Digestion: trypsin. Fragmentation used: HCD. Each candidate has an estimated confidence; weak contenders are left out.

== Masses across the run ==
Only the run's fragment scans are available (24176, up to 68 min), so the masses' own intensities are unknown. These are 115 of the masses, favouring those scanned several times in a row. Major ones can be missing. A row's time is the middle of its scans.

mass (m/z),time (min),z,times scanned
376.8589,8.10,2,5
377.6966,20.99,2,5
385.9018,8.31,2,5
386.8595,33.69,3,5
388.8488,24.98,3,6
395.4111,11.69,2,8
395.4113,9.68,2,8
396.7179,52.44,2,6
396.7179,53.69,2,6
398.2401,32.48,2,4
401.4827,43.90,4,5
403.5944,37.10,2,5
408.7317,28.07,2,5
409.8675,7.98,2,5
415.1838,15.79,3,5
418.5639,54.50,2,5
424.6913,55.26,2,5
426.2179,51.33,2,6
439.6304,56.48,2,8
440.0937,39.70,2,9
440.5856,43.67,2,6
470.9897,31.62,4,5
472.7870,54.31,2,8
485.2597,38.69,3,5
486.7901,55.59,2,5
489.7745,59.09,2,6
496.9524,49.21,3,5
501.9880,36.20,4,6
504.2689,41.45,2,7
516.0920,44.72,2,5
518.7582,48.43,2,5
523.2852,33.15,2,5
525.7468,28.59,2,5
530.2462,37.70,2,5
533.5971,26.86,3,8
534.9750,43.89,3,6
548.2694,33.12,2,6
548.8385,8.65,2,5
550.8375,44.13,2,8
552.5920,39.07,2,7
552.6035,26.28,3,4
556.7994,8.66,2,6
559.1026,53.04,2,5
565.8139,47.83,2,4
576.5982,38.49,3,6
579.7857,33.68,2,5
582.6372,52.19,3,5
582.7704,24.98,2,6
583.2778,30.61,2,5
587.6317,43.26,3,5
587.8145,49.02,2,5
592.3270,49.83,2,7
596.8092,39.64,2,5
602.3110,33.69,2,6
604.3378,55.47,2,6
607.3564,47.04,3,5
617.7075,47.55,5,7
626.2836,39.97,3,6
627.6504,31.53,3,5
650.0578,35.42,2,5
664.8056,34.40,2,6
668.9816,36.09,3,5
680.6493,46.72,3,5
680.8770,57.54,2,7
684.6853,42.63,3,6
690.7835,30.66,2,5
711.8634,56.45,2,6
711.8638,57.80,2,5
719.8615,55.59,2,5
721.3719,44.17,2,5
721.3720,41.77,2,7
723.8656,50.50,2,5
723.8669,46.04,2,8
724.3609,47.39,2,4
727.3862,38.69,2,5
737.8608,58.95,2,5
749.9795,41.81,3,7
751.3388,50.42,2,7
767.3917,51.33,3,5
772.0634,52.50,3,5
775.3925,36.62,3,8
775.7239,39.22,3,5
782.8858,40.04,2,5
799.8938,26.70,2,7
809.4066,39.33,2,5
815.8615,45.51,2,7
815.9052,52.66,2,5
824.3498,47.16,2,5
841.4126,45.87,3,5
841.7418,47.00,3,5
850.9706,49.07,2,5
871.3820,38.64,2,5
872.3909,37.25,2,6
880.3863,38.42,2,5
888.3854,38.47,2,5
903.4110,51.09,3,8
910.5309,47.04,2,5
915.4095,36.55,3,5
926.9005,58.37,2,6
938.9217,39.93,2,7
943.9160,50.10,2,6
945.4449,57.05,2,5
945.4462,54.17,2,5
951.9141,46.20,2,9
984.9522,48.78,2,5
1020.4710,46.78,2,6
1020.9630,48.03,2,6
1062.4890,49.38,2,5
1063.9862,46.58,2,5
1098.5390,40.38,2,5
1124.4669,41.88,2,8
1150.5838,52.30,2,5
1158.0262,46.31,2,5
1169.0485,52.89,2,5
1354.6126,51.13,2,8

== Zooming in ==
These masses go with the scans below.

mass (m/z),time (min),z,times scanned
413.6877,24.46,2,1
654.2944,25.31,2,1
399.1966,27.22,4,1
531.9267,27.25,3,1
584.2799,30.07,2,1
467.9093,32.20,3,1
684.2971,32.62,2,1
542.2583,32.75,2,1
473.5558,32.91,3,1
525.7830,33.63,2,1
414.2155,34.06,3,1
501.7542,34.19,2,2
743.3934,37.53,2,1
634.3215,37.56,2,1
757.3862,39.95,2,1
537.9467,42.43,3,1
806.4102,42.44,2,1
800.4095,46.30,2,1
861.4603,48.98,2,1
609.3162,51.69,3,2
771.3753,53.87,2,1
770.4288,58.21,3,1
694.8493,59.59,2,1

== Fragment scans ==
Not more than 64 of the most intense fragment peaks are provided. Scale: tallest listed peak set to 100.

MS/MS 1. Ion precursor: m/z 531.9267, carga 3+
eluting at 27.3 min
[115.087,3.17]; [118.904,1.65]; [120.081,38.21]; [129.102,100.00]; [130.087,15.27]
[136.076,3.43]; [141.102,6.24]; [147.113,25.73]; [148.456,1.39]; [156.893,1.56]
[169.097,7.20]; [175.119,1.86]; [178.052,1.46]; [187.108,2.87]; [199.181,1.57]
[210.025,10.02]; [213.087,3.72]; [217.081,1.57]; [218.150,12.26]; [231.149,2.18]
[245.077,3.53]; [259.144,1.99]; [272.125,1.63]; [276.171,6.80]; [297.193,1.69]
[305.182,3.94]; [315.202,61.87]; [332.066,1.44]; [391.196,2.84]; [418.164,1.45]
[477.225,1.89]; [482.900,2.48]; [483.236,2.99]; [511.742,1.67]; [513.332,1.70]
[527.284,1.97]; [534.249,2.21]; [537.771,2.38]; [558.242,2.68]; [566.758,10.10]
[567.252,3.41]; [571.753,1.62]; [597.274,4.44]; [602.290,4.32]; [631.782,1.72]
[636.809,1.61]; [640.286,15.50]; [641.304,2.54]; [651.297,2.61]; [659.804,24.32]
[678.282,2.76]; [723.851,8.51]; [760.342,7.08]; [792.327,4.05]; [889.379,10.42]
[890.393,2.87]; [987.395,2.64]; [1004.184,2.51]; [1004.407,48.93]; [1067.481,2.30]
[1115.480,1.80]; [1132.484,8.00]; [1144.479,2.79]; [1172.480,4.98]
First choice: FKDEYNRNPDPAK [99%]
Peak annotations: F immonium (120.08) | y1-18 (129.10) | y1-17 (130.09) | Y immonium (136.08) | int PA-28 (141.10) | y1 (147.11) | int PA (169.10) | int PD (213.09) | int DE-28 (217.08) | y2 (218.15) | int DE (245.08) | b2-17 (259.14) | b2 (276.17) | y3-18 (297.19) | y3 (315.20) | b3 (391.20) | b7^2+ (477.23) | y12^3+ (482.90) | y12^3+ M+1 (483.24) | y5 (527.28) | b8^2+ (534.25) | y9^2+ (537.77) | y10^2+ (602.29) | b10-17^2+ (631.78) | b10^2+ (640.29) | y11-17^2+ (651.30) | y11^2+ (659.80) | y12^2+ (723.85) | b8 (1067.48)

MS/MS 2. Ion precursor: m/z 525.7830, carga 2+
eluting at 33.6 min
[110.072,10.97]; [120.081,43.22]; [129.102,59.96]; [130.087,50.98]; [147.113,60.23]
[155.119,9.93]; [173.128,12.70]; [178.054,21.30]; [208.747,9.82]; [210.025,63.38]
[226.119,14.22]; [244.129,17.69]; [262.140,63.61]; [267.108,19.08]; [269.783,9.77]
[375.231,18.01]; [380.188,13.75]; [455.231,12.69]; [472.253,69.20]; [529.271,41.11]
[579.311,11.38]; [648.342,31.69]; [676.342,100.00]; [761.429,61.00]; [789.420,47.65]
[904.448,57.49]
First choice: RLSN[Deamidated]GFIDK [98%]
Peak annotations: F immonium (120.08) | y1-18 (129.10) | y1-17 (130.09) | y1 (147.11) | y2-18 (244.13) | y2 (262.14) | y3 (375.23) | b4-17 (455.23) | b4 (472.25) | b5 (529.27) | y5 (579.31) | a6 (648.34) | b6 (676.34) | a7 (761.43) | b7 (789.42) | b8 (904.45)

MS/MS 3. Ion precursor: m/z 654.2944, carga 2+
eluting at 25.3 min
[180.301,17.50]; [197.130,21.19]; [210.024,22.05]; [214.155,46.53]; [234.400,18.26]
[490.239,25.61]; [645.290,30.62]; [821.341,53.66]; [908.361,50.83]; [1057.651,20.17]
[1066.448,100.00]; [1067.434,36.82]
First choice: QLSASSEDNSNR [90%]
Peak annotations: a2 (214.16) | y4 (490.24) | parent-18^2+ (645.29) | y7 (821.34) | y8 (908.36) | y10 (1066.45)

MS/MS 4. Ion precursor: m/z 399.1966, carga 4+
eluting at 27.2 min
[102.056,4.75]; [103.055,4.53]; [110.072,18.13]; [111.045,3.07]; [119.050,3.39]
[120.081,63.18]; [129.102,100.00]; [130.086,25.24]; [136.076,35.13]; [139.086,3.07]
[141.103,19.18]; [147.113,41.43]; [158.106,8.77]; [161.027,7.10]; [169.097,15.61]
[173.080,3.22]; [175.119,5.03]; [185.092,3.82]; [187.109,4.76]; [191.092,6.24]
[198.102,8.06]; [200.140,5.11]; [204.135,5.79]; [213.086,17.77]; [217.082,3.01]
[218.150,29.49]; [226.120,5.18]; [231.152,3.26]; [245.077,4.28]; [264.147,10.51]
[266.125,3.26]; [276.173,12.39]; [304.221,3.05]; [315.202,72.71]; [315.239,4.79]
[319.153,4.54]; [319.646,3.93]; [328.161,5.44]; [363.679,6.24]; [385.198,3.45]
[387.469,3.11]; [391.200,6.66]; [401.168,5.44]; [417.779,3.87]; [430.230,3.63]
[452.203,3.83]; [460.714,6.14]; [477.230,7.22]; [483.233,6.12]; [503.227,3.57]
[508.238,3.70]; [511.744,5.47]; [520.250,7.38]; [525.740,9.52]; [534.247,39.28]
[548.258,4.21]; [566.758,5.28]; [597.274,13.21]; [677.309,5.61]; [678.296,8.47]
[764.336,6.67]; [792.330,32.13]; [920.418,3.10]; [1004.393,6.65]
The same neutral mass as scan 1, in a different charge state and at about the same time. Shared peaks include that scan's b2, b3, b7^2+, b8^2+, y1, y2 and y3.
First choice: FKDEYNRNPDPAK [99%]
Peak annotations: E immonium (102.06) | F immonium (120.08) | y1-18 (129.10) | y1-17 (130.09) | Y immonium (136.08) | int PA-28 (141.10) | y1 (147.11) | y3^2+ (158.11) | int PA (169.10) | int PD-28 (185.09) | y2-18 (200.14) | int PD (213.09) | int DE-28 (217.08) | y2 (218.15) | int DE (245.08) | y5^2+ (264.15) | b2 (276.17) | y3 (315.20) | int NRN (385.20) | b3 (391.20) | y4 (430.23) | b7^2+ (477.23) | b12^3+ (483.23) | b4 (520.25) | b8-17^2+ (525.74) | b8^2+ (534.25) | int YNRN (548.26)

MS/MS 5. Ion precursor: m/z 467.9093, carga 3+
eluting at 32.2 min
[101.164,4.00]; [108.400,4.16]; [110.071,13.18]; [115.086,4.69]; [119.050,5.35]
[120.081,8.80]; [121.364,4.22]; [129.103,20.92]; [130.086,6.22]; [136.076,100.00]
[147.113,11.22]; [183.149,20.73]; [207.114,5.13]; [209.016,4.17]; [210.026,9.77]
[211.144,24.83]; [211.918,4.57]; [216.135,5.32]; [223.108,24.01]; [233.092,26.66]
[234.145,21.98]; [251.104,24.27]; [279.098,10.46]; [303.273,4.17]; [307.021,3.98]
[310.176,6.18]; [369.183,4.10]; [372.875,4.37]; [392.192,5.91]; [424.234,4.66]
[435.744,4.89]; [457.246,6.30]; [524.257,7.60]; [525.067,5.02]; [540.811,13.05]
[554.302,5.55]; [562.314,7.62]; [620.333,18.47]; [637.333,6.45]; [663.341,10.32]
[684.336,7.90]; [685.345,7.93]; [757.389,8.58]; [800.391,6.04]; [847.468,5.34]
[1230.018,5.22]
First choice: YDPLLHGNTR[Deamidated]SK [98%]
Peak annotations: H immonium (110.07) | y1-18 (129.10) | y1-17 (130.09) | Y immonium (136.08) | y1 (147.11) | int PL-28 (183.15) | int PL (211.14) | y2-18 (216.14) | y2 (234.15) | a2 (251.10) | b2 (279.10) | y7-17^2+ (392.19) | y8^2+ (457.25) | y10^2+ (562.31) | y6 (663.34)

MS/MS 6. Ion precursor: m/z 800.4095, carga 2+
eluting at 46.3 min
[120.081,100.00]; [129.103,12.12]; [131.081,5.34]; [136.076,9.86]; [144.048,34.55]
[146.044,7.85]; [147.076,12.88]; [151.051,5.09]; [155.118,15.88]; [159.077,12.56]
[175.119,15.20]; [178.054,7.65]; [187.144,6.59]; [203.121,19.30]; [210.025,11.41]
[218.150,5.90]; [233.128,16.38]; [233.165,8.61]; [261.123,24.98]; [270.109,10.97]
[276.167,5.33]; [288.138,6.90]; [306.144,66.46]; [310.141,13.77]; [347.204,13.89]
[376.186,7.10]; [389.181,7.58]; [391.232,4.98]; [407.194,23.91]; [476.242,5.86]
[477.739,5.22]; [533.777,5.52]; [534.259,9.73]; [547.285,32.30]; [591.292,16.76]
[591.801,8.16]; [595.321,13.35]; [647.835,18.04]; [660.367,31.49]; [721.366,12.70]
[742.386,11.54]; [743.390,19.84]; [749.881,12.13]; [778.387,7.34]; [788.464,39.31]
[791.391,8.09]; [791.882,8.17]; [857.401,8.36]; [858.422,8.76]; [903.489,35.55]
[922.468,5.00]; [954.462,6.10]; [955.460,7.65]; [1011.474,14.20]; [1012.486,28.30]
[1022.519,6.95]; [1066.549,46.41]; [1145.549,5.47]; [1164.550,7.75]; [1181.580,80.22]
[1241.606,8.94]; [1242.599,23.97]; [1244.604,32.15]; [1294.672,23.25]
First choice: TGFIDYDKLAETAR [90%]
Peak annotations: F immonium (120.08) | a2 (131.08) | Y immonium (136.08) | b2 (159.08) | y1 (175.12) | b3-18 (288.14) | b3 (306.14) | y3 (347.20) | int FID (376.19) | int YDK (407.19) | y4 (476.24) | y9^2+ (533.78) | b5 (534.26) | y5 (547.29) | y10^2+ (591.29) | y11^2+ (647.84) | y6 (660.37) | y12^2+ (721.37) | y13^2+ (749.88) | y7 (788.46) | parent-18^2+ (791.39) | parent-17^2+ (791.88) | y8 (903.49) | y9 (1066.55) | y10-17 (1164.55) | y10 (1181.58) | y11 (1294.67)

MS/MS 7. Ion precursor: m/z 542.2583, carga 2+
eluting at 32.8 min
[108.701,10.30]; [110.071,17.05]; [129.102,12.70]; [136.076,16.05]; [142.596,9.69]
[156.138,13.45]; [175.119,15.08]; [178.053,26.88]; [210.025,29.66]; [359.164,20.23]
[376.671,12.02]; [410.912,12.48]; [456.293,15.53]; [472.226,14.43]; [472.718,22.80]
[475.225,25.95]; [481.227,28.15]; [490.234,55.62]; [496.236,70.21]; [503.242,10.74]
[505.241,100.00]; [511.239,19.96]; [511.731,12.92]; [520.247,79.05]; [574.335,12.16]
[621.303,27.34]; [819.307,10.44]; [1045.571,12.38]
First choice: none found

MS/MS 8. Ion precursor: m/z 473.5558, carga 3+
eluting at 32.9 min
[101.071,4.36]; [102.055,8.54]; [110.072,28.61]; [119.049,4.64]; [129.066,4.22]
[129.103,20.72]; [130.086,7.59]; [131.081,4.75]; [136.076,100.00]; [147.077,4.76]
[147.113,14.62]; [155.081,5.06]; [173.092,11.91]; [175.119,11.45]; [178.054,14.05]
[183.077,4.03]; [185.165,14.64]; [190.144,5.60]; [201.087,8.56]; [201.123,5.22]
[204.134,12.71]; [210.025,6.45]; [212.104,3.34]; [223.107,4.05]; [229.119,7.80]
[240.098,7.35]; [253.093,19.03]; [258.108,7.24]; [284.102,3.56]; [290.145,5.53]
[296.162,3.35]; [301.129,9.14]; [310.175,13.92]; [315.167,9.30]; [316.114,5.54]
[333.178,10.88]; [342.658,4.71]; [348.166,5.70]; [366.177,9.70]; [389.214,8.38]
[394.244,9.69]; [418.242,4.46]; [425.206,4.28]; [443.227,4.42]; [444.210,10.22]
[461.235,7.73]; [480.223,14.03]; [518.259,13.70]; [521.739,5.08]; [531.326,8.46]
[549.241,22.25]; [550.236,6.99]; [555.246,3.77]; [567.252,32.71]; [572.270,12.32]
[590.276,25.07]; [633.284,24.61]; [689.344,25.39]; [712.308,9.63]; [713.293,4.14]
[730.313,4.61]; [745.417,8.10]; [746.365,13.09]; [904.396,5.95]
First choice: HDLNSYVEQEGK [99%]
Peak annotations: Q immonium (101.07) | E immonium (102.06) | H immonium (110.07) | y1-18 (129.10) | y1-17 (130.09) | Y immonium (136.08) | y1 (147.11) | int DL-28 (201.12) | y2 (204.13) | int DL (229.12) | int EQ-18 (240.10) | b2 (253.09) | int EQ (258.11) | y3-18 (315.17) | y3 (333.18) | b3-18 (348.17) | b3 (366.18) | y4-18 (443.23) | y4-17 (444.21) | y4 (461.24) | b4 (480.22) | b5-18 (549.24) | b5 (567.25) | y5-18 (572.27) | y5 (590.28) | y6 (689.34) | b6-18 (712.31) | b6-17 (713.29) | b6 (730.31)

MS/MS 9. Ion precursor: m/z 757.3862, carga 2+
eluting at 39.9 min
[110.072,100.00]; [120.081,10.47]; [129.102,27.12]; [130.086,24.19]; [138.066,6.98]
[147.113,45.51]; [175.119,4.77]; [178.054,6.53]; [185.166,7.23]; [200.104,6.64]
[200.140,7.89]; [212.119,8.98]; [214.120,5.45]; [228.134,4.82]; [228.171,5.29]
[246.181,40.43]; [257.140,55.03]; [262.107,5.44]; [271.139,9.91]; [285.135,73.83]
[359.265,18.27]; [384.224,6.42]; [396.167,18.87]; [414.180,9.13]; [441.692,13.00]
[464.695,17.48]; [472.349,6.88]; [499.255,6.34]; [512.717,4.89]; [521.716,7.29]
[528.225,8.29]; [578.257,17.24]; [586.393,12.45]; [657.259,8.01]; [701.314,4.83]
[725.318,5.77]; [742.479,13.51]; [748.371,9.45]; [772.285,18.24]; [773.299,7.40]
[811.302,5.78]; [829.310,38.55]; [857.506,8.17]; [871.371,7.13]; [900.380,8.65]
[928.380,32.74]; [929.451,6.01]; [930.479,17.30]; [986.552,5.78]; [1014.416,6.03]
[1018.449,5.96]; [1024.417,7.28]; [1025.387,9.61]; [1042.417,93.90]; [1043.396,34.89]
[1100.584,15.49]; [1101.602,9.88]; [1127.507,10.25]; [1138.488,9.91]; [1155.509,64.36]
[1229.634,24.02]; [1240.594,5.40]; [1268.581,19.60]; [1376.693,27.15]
First choice: HFENEDGVNIIVK [99%]
Peak annotations: H immonium (110.07) | F immonium (120.08) | y1-18 (129.10) | y1-17 (130.09) | y1 (147.11) | int NI-28 (200.14) | int VN (214.12) | int NI (228.13) | y2-18 (228.17) | y2 (246.18) | a2 (257.14) | int GVN (271.14) | b2 (285.14) | y3 (359.27) | int GVNI (384.22) | b3-18 (396.17) | b3 (414.18) | b8^2+ (464.70) | y4 (472.35) | b9-18^2+ (512.72) | b9^2+ (521.72) | b4 (528.23) | b10^2+ (578.26) | y5 (586.39) | b5 (657.26) | y7 (742.48) | parent-18^2+ (748.37) | b6 (772.29) | b7-18 (811.30) | b7 (829.31) | y8 (857.51) | a8 (900.38) | b8 (928.38) | y9 (986.55) | b9-18 (1024.42) | b9-17 (1025.39) | b9 (1042.42) | y10 (1100.58) | a10 (1127.51) | b10-17 (1138.49) | b10 (1155.51) | y11 (1229.63) | a11 (1240.59) | b11 (1268.58) | y12 (1376.69)

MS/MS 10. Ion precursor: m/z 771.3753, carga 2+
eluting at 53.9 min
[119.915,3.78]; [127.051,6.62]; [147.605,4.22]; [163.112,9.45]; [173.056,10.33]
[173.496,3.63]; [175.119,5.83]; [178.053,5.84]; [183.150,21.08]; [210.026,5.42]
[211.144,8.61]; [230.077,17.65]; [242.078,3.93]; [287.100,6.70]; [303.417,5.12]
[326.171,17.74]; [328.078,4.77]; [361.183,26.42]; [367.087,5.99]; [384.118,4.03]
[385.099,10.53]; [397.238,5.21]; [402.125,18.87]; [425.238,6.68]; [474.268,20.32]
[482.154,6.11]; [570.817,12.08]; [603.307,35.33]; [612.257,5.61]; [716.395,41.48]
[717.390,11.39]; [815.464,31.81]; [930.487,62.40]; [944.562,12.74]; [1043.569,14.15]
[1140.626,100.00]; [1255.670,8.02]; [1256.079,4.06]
First choice: GDNDPIDVIEIGER [99%]
Peak annotations: b2 (173.06) | y1 (175.12) | int PI-28 (183.15) | int PI (211.14) | int DN (230.08) | b3 (287.10) | int DPI (326.17) | y3 (361.18) | b4-18 (384.12) | b4-17 (385.10) | b4 (402.13) | int PIDV (425.24) | y4 (474.27) | b5-17 (482.15) | y10^2+ (570.82) | y5 (603.31) | b6 (612.26) | y6 (716.40) | y7 (815.46) | y8 (930.49) | y9 (1043.57) | y10 (1140.63) | y11 (1255.67)

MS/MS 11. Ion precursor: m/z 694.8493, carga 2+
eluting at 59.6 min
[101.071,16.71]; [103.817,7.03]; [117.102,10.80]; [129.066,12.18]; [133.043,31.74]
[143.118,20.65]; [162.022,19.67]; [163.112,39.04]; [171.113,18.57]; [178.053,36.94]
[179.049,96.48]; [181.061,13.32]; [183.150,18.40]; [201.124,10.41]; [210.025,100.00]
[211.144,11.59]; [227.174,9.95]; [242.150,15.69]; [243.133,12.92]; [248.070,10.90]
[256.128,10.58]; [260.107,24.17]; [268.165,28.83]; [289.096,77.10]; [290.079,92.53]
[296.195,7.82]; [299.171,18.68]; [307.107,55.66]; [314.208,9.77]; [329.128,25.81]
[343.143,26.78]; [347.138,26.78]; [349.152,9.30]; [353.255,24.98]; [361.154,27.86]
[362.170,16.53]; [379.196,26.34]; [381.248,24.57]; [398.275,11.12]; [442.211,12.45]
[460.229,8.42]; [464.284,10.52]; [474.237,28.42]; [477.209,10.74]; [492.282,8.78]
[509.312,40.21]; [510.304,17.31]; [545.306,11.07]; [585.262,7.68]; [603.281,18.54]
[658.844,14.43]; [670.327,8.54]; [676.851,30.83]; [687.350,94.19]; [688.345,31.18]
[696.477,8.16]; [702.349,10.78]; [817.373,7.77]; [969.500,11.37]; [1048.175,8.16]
First choice: VC[Carbamidomethyl]SLLEPLGLQC[Carbamidomethyl] [99%]
Peak annotations: Q immonium (101.07) | C(cam) immonium (133.04) | y1 (179.05) | b2 (260.11) | int PLG (268.17) | y2-18 (289.10) | y2-17 (290.08) | int SLL-18 (296.20) | int GLQ (299.17) | y2 (307.11) | int SLL (314.21) | b3-18 (329.13) | int C[Carbamidomethyl]SL-18 (343.14) | b3 (347.14) | int C[Carbamidomethyl]SL (361.15) | int PLGL (381.25) | b4-18 (442.21) | int C[Carbamidomethyl]SLL (474.24) | y4 (477.21) | int PLGLQ (509.31) | y6-17 (670.33) | y6 (687.35) | b6 (702.35) | b9 (969.50)

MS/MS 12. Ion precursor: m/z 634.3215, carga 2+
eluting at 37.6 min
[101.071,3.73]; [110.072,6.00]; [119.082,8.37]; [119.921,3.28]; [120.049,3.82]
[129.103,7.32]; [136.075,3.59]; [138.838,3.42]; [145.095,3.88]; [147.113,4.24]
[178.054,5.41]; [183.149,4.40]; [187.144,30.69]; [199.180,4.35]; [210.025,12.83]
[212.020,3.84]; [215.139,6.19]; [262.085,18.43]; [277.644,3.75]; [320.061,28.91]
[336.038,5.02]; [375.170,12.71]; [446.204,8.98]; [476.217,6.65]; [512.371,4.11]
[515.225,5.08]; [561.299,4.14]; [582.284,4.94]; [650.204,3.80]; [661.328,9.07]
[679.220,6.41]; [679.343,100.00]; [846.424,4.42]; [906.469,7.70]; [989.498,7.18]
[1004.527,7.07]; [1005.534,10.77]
First choice: TLM[Oxidation]NIPGYQSK [99%]
Peak annotations: Q immonium (101.07) | y1-18 (129.10) | Y immonium (136.08) | y1 (147.11) | a2 (187.14) | b2 (215.14) | int M[Oxidation]N (262.09) | int LM[Oxidation]N (375.17) | int PGYQ (446.20) | b4 (476.22) | y5 (582.28) | y6-18 (661.33) | y6 (679.34) | y8 (906.47)

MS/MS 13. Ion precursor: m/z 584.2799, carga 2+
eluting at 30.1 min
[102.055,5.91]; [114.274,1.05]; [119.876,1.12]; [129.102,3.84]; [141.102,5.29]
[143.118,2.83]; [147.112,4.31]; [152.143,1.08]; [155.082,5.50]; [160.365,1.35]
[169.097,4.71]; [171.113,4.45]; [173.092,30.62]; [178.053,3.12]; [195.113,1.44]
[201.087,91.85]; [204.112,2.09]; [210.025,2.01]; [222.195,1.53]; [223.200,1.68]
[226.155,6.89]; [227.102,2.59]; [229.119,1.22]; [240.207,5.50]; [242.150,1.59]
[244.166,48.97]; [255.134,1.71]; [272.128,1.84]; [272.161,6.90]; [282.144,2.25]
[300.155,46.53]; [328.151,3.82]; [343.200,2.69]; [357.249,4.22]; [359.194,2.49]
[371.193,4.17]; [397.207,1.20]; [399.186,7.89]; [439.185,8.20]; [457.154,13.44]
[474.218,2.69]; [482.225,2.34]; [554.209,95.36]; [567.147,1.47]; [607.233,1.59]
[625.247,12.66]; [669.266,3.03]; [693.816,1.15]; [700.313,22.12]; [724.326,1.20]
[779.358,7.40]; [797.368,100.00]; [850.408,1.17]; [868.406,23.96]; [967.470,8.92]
First choice: AEVAPPEDDPK [99%]
Peak annotations: E immonium (102.06) | y1-18 (129.10) | int AP-28 (141.10) | int VA-28 (143.12) | y1 (147.11) | int AP (169.10) | int VA (171.11) | a2 (173.09) | int PP (195.11) | b2 (201.09) | y2-18 (226.16) | int PE (227.10) | int EV (229.12) | y2 (244.17) | a3 (272.16) | b3-18 (282.14) | b3 (300.16) | a4 (343.20) | y3 (359.19) | b4 (371.19) | int EVAP (397.21) | y7^2+ (399.19) | int PPED (439.19) | int PEDD (457.15) | y4 (474.22) | int PPEDD (554.21) | y6 (700.31) | y7-18 (779.36) | y7 (797.37) | y8 (868.41) | y9 (967.47)

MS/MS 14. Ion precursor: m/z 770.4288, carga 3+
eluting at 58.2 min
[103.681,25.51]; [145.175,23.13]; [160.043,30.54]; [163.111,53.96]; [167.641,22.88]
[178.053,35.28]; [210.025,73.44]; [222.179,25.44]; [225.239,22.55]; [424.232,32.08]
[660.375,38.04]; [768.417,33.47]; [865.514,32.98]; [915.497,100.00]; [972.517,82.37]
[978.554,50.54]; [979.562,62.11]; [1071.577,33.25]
First choice: LPLQSQTPIIM[Oxidation]VGPGTGLAPFR [90%]
Peak annotations: y6 (660.38) | b7 (768.42) | y9 (915.50) | y10 (972.52) | b9 (978.55) | b9 M+1 (979.56) | y11 (1071.58)

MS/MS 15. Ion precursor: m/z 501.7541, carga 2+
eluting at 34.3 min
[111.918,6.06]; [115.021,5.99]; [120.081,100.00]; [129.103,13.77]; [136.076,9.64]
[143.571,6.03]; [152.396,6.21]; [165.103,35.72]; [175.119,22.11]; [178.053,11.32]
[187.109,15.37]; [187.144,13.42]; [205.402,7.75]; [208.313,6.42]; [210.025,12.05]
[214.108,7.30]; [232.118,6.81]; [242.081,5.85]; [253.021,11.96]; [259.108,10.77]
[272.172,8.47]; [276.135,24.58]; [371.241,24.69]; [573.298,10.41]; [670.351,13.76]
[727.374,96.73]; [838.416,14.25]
First choice: FQGPSDVPR [99%]
Peak annotations: F immonium (120.08) | y1 (175.12) | b2-17 (259.11) | y2 (272.17) | b2 (276.14) | y3 (371.24) | y5 (573.30) | y6 (670.35) | y7 (727.37)

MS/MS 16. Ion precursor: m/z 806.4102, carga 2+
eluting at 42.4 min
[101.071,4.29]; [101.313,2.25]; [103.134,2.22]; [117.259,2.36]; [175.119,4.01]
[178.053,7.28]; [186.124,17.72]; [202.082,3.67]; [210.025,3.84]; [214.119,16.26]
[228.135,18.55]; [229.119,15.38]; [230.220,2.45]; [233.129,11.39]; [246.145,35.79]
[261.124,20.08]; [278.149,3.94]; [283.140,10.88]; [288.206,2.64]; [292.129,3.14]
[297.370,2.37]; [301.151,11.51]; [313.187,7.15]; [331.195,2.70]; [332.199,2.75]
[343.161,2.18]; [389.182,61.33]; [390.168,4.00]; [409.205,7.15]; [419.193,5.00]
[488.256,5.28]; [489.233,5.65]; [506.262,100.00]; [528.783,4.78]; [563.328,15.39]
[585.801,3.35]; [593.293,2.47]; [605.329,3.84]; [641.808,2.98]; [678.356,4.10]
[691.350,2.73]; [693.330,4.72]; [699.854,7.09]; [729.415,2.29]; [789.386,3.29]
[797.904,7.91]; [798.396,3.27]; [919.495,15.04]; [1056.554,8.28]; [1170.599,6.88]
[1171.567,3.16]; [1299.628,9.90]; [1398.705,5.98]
First choice: NVVENHIQDFQLR [90%]
Peak annotations: Q immonium (101.07) | y1 (175.12) | a2 (186.12) | b2 (214.12) | y2 (288.21) | b3 (313.19) | int VEN (343.16) | y8^2+ (528.78) | y4 (563.33) | y9^2+ (585.80) | y10-17^2+ (641.81) | y5 (678.36) | y11-17^2+ (691.35) | b6 (693.33) | y11^2+ (699.85) | b7-17 (789.39) | parent-17^2+ (797.90) | y7 (919.50) | y8 (1056.55) | y9 (1170.60) | y10 (1299.63) | y11 (1398.71)

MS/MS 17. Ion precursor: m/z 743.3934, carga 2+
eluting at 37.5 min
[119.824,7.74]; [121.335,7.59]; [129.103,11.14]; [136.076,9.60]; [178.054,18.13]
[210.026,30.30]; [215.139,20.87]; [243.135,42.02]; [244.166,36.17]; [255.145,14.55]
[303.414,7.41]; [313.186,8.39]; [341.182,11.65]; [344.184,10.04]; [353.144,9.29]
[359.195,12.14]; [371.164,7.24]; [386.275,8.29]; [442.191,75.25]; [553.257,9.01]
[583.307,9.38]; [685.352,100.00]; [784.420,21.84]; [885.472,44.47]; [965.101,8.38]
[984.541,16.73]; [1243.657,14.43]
First choice: IETGTVTVPAGTDPK [99%]
Peak annotations: y1-18 (129.10) | a2 (215.14) | b2 (243.14) | y2 (244.17) | y3-18 (341.18) | b3 (344.18) | y3 (359.20) | b6-18 (583.31) | y7 (685.35) | y8 (784.42) | y9 (885.47) | y10 (984.54) | y13 (1243.66)

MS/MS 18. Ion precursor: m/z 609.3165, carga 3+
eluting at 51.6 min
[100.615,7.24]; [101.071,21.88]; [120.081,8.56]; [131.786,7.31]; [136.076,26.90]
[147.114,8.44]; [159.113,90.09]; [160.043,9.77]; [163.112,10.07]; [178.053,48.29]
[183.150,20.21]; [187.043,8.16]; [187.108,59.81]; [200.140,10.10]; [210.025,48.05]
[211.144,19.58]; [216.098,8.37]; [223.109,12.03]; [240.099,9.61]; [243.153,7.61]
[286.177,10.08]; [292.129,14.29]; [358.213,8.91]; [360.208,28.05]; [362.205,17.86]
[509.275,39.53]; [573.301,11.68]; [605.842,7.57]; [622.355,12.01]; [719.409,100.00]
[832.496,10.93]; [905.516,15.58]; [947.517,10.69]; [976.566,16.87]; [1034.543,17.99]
First choice: SVVSYQQSDLPLFSQK [99%]
Peak annotations: Q immonium (101.07) | F immonium (120.08) | Y immonium (136.08) | y1 (147.11) | a2 (159.11) | int LP-28 (183.15) | b2 (187.11) | int LP (211.14) | int QS (216.10) | b3 (286.18) | int YQ (292.13) | int PLF (358.21) | y6^2+ (360.21) | y3 (362.21) | y4 (509.28) | y10-17^2+ (573.30) | y5 (622.36) | y6 (719.41) | y7 (832.50) | y8 (947.52) | y9 (1034.54)

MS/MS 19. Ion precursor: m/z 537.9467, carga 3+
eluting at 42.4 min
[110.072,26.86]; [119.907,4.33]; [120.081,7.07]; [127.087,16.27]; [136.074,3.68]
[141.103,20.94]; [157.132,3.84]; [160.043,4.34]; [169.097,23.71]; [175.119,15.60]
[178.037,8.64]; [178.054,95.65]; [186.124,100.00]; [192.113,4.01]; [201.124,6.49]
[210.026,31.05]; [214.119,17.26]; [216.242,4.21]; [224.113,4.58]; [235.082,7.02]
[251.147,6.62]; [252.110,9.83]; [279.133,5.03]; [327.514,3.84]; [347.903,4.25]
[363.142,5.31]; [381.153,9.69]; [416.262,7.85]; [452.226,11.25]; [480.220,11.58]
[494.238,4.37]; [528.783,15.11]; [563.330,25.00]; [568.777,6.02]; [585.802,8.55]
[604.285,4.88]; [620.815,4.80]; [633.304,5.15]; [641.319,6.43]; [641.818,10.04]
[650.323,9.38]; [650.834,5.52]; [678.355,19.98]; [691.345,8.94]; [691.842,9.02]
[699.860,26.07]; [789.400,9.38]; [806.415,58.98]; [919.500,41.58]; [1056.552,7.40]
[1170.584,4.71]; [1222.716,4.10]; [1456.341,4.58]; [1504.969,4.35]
The same neutral mass as scan 16, in a different charge state and at about the same time. The peaks in common include that scan's y1, y4, y5, y7, y8, y8^2+, y9^2+ and y11^2+.
First choice: NVVENHIQDFQLR [99%]
Peak annotations: H immonium (110.07) | F immonium (120.08) | y1 (175.12) | a2 (186.12) | b2 (214.12) | int NH-28 (224.11) | int NH (252.11) | int ENH-18 (363.14) | int ENH (381.15) | y3 (416.26) | int VENH (480.22) | int ENHI (494.24) | y8^2+ (528.78) | y4 (563.33) | y9^2+ (585.80) | y10-18^2+ (641.32) | y10-17^2+ (641.82) | y10^2+ (650.32) | y5 (678.36) | y11-17^2+ (691.35) | y11-17^2+ M+1 (691.84) | y11^2+ (699.86) | b7-17 (789.40) | b7 (806.42) | y7 (919.50) | y8 (1056.55)

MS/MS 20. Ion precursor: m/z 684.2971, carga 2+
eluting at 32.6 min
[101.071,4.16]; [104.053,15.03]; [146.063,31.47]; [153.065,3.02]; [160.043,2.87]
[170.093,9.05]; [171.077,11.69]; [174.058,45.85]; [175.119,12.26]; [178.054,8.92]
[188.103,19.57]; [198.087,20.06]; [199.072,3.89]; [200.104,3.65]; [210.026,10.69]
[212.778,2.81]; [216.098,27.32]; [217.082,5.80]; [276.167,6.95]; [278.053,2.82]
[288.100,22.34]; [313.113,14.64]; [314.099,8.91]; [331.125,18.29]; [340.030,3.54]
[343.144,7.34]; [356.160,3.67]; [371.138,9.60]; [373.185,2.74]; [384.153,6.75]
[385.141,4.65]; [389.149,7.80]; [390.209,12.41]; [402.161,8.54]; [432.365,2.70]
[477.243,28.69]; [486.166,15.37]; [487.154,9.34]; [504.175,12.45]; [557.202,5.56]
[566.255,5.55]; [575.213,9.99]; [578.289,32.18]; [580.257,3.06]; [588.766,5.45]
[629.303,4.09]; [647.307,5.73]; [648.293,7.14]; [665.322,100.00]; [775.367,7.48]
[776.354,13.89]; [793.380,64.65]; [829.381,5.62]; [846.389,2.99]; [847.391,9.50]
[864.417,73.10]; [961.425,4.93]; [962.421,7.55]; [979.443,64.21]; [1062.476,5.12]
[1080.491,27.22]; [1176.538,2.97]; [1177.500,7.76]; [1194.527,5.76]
First choice: [Acetyl]-MNTDAQSTSNTR [99%]
Peak annotations: Q immonium (101.07) | M immonium (104.05) | a1 (146.06) | b1 (174.06) | y1 (175.12) | int NT-28 (188.10) | int NT-18 (198.09) | int TD-18 (199.07) | int AQ (200.10) | int NT (216.10) | int TD (217.08) | y2 (276.17) | b2 (288.10) | int NTD-18 (313.11) | int NTD (331.13) | b3-18 (371.14) | y3-17 (373.19) | b3 (389.15) | y3 (390.21) | int NTDA (402.16) | y4 (477.24) | b4-18 (486.17) | b4-17 (487.15) | b4 (504.18) | b5-18 (557.20) | b5 (575.21) | y5 (578.29) | y11-18^2+ (588.77) | y6-18 (647.31) | y6-17 (648.29) | y6 (665.32) | y7-18 (775.37) | y7-17 (776.35) | y7 (793.38) | y8-17 (847.39) | y8 (864.42) | y9-18 (961.43) | y9-17 (962.42) | y9 (979.44) | y10-18 (1062.48) | y10 (1080.49) | y11-17 (1177.50) | y11 (1194.53)

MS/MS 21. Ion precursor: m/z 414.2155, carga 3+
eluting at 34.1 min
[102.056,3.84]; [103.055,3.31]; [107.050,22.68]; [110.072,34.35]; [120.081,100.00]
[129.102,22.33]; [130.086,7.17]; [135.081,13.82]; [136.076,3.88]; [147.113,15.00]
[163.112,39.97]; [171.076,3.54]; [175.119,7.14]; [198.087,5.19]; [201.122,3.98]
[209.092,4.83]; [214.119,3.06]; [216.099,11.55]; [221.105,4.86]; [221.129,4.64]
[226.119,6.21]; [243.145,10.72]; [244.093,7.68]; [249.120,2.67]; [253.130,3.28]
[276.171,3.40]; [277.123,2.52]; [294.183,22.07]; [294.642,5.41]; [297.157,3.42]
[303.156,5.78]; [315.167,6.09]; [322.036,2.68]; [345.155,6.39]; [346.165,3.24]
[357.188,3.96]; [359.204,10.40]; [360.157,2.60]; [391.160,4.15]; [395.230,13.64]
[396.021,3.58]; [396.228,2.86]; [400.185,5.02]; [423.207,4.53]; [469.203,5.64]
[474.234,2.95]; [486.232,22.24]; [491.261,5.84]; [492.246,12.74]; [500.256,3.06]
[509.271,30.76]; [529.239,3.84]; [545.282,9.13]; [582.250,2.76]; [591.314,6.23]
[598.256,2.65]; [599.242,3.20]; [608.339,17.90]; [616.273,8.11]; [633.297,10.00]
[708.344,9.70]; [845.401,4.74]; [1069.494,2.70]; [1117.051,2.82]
First choice: NKNEFVNTFK [99%]
Peak annotations: E immonium (102.06) | F immonium (120.08) | y1-18 (129.10) | y1-17 (130.09) | y1 (147.11) | int NT-18 (198.09) | int VN (214.12) | int NT (216.10) | b2-17 (226.12) | b2 (243.15) | int NE (244.09) | y2-18 (276.17) | y2 (294.18) | int VNT-18 (297.16) | int VNT (315.17) | b3 (357.19) | int NEF (391.16) | y3 (395.23) | b4-17 (469.20) | b8^2+ (474.23) | b4 (486.23) | y4-18 (491.26) | y4-17 (492.25) | y4 (509.27) | y5-17 (591.31) | y5 (608.34) | b5-17 (616.27) | b5 (633.30)

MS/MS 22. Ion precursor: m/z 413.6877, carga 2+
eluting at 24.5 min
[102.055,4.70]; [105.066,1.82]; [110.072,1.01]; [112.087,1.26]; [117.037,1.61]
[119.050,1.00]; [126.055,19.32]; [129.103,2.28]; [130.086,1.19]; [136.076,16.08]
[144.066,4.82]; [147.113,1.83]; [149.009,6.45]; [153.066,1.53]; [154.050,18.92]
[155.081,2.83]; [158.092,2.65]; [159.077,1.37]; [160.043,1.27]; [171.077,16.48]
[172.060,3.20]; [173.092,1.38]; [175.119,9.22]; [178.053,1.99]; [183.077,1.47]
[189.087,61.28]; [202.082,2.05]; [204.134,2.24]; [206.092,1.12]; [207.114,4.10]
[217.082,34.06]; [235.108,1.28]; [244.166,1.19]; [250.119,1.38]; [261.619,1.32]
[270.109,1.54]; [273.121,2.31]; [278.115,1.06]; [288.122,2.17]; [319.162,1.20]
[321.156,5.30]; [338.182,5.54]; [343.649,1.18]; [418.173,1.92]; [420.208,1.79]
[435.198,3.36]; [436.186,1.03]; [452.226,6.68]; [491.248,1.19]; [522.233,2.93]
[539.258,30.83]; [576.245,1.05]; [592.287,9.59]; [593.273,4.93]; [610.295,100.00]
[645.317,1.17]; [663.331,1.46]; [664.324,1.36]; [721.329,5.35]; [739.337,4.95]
First choice: SEASNYR [99%]
Peak annotations: E immonium (102.06) | R-17 immonium (112.09) | Y immonium (136.08) | y1-17 (158.09) | int AS (159.08) | y1 (175.12) | a2 (189.09) | int SN (202.08) | b2 (217.08) | int NY-28 (250.12) | y4-17^2+ (261.62) | b3-18 (270.11) | int ASN (273.12) | int NY (278.12) | b3 (288.12) | y2-17 (321.16) | y2 (338.18) | y3-17 (435.20) | int ASNY (436.19) | y3 (452.23) | y4-17 (522.23) | y4 (539.26) | y5-18 (592.29) | y5-17 (593.27) | y5 (610.30) | y6-18 (721.33) | y6 (739.34)

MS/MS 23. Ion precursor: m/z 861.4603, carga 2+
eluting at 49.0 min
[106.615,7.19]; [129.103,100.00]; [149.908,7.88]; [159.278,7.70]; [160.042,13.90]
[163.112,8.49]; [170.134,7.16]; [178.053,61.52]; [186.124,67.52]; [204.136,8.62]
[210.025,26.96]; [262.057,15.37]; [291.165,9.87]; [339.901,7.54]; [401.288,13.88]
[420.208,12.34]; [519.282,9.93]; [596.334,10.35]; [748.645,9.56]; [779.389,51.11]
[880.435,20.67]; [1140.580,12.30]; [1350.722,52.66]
First choice: DAGKPLFLTPYVESGK [99%]
Peak annotations: y1-18 (129.10) | y2-18 (186.12) | y2 (204.14) | y3 (291.17) | y4 (420.21) | y5 (519.28) | y7 (779.39) | y8 (880.44) | y10 (1140.58) | y12 (1350.72)

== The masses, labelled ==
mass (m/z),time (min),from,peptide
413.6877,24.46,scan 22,SEASNYR
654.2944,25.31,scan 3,QLSASSEDNSNR
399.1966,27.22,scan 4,FKDEYNRNPDPAK
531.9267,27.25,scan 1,FKDEYNRNPDPAK
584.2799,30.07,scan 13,AEVAPPEDDPK
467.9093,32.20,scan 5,YDPLLHGNTR[Deamidated]SK
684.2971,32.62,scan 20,[Acetyl]-MNTDAQSTSNTR
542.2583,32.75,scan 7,not assigned
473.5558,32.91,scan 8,HDLNSYVEQEGK
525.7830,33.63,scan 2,RLSN[Deamidated]GFIDK
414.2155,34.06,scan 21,NKNEFVNTFK
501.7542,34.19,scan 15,FQGPSDVPR
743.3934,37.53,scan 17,IETGTVTVPAGTDPK
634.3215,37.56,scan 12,TLM[Oxidation]NIPGYQSK
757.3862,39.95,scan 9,HFENEDGVNIIVK
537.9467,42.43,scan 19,NVVENHIQDFQLR
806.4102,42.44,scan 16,NVVENHIQDFQLR
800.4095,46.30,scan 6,TGFIDYDKLAETAR
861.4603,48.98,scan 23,DAGKPLFLTPYVESGK
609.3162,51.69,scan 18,SVVSYQQSDLPLFSQK
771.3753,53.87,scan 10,GDNDPIDVIEIGER
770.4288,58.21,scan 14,LPLQSQTPIIM[Oxidation]VGPGTGLAPFR
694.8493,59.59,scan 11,VC[Carbamidomethyl]SLLEPLGLQC[Carbamidomethyl]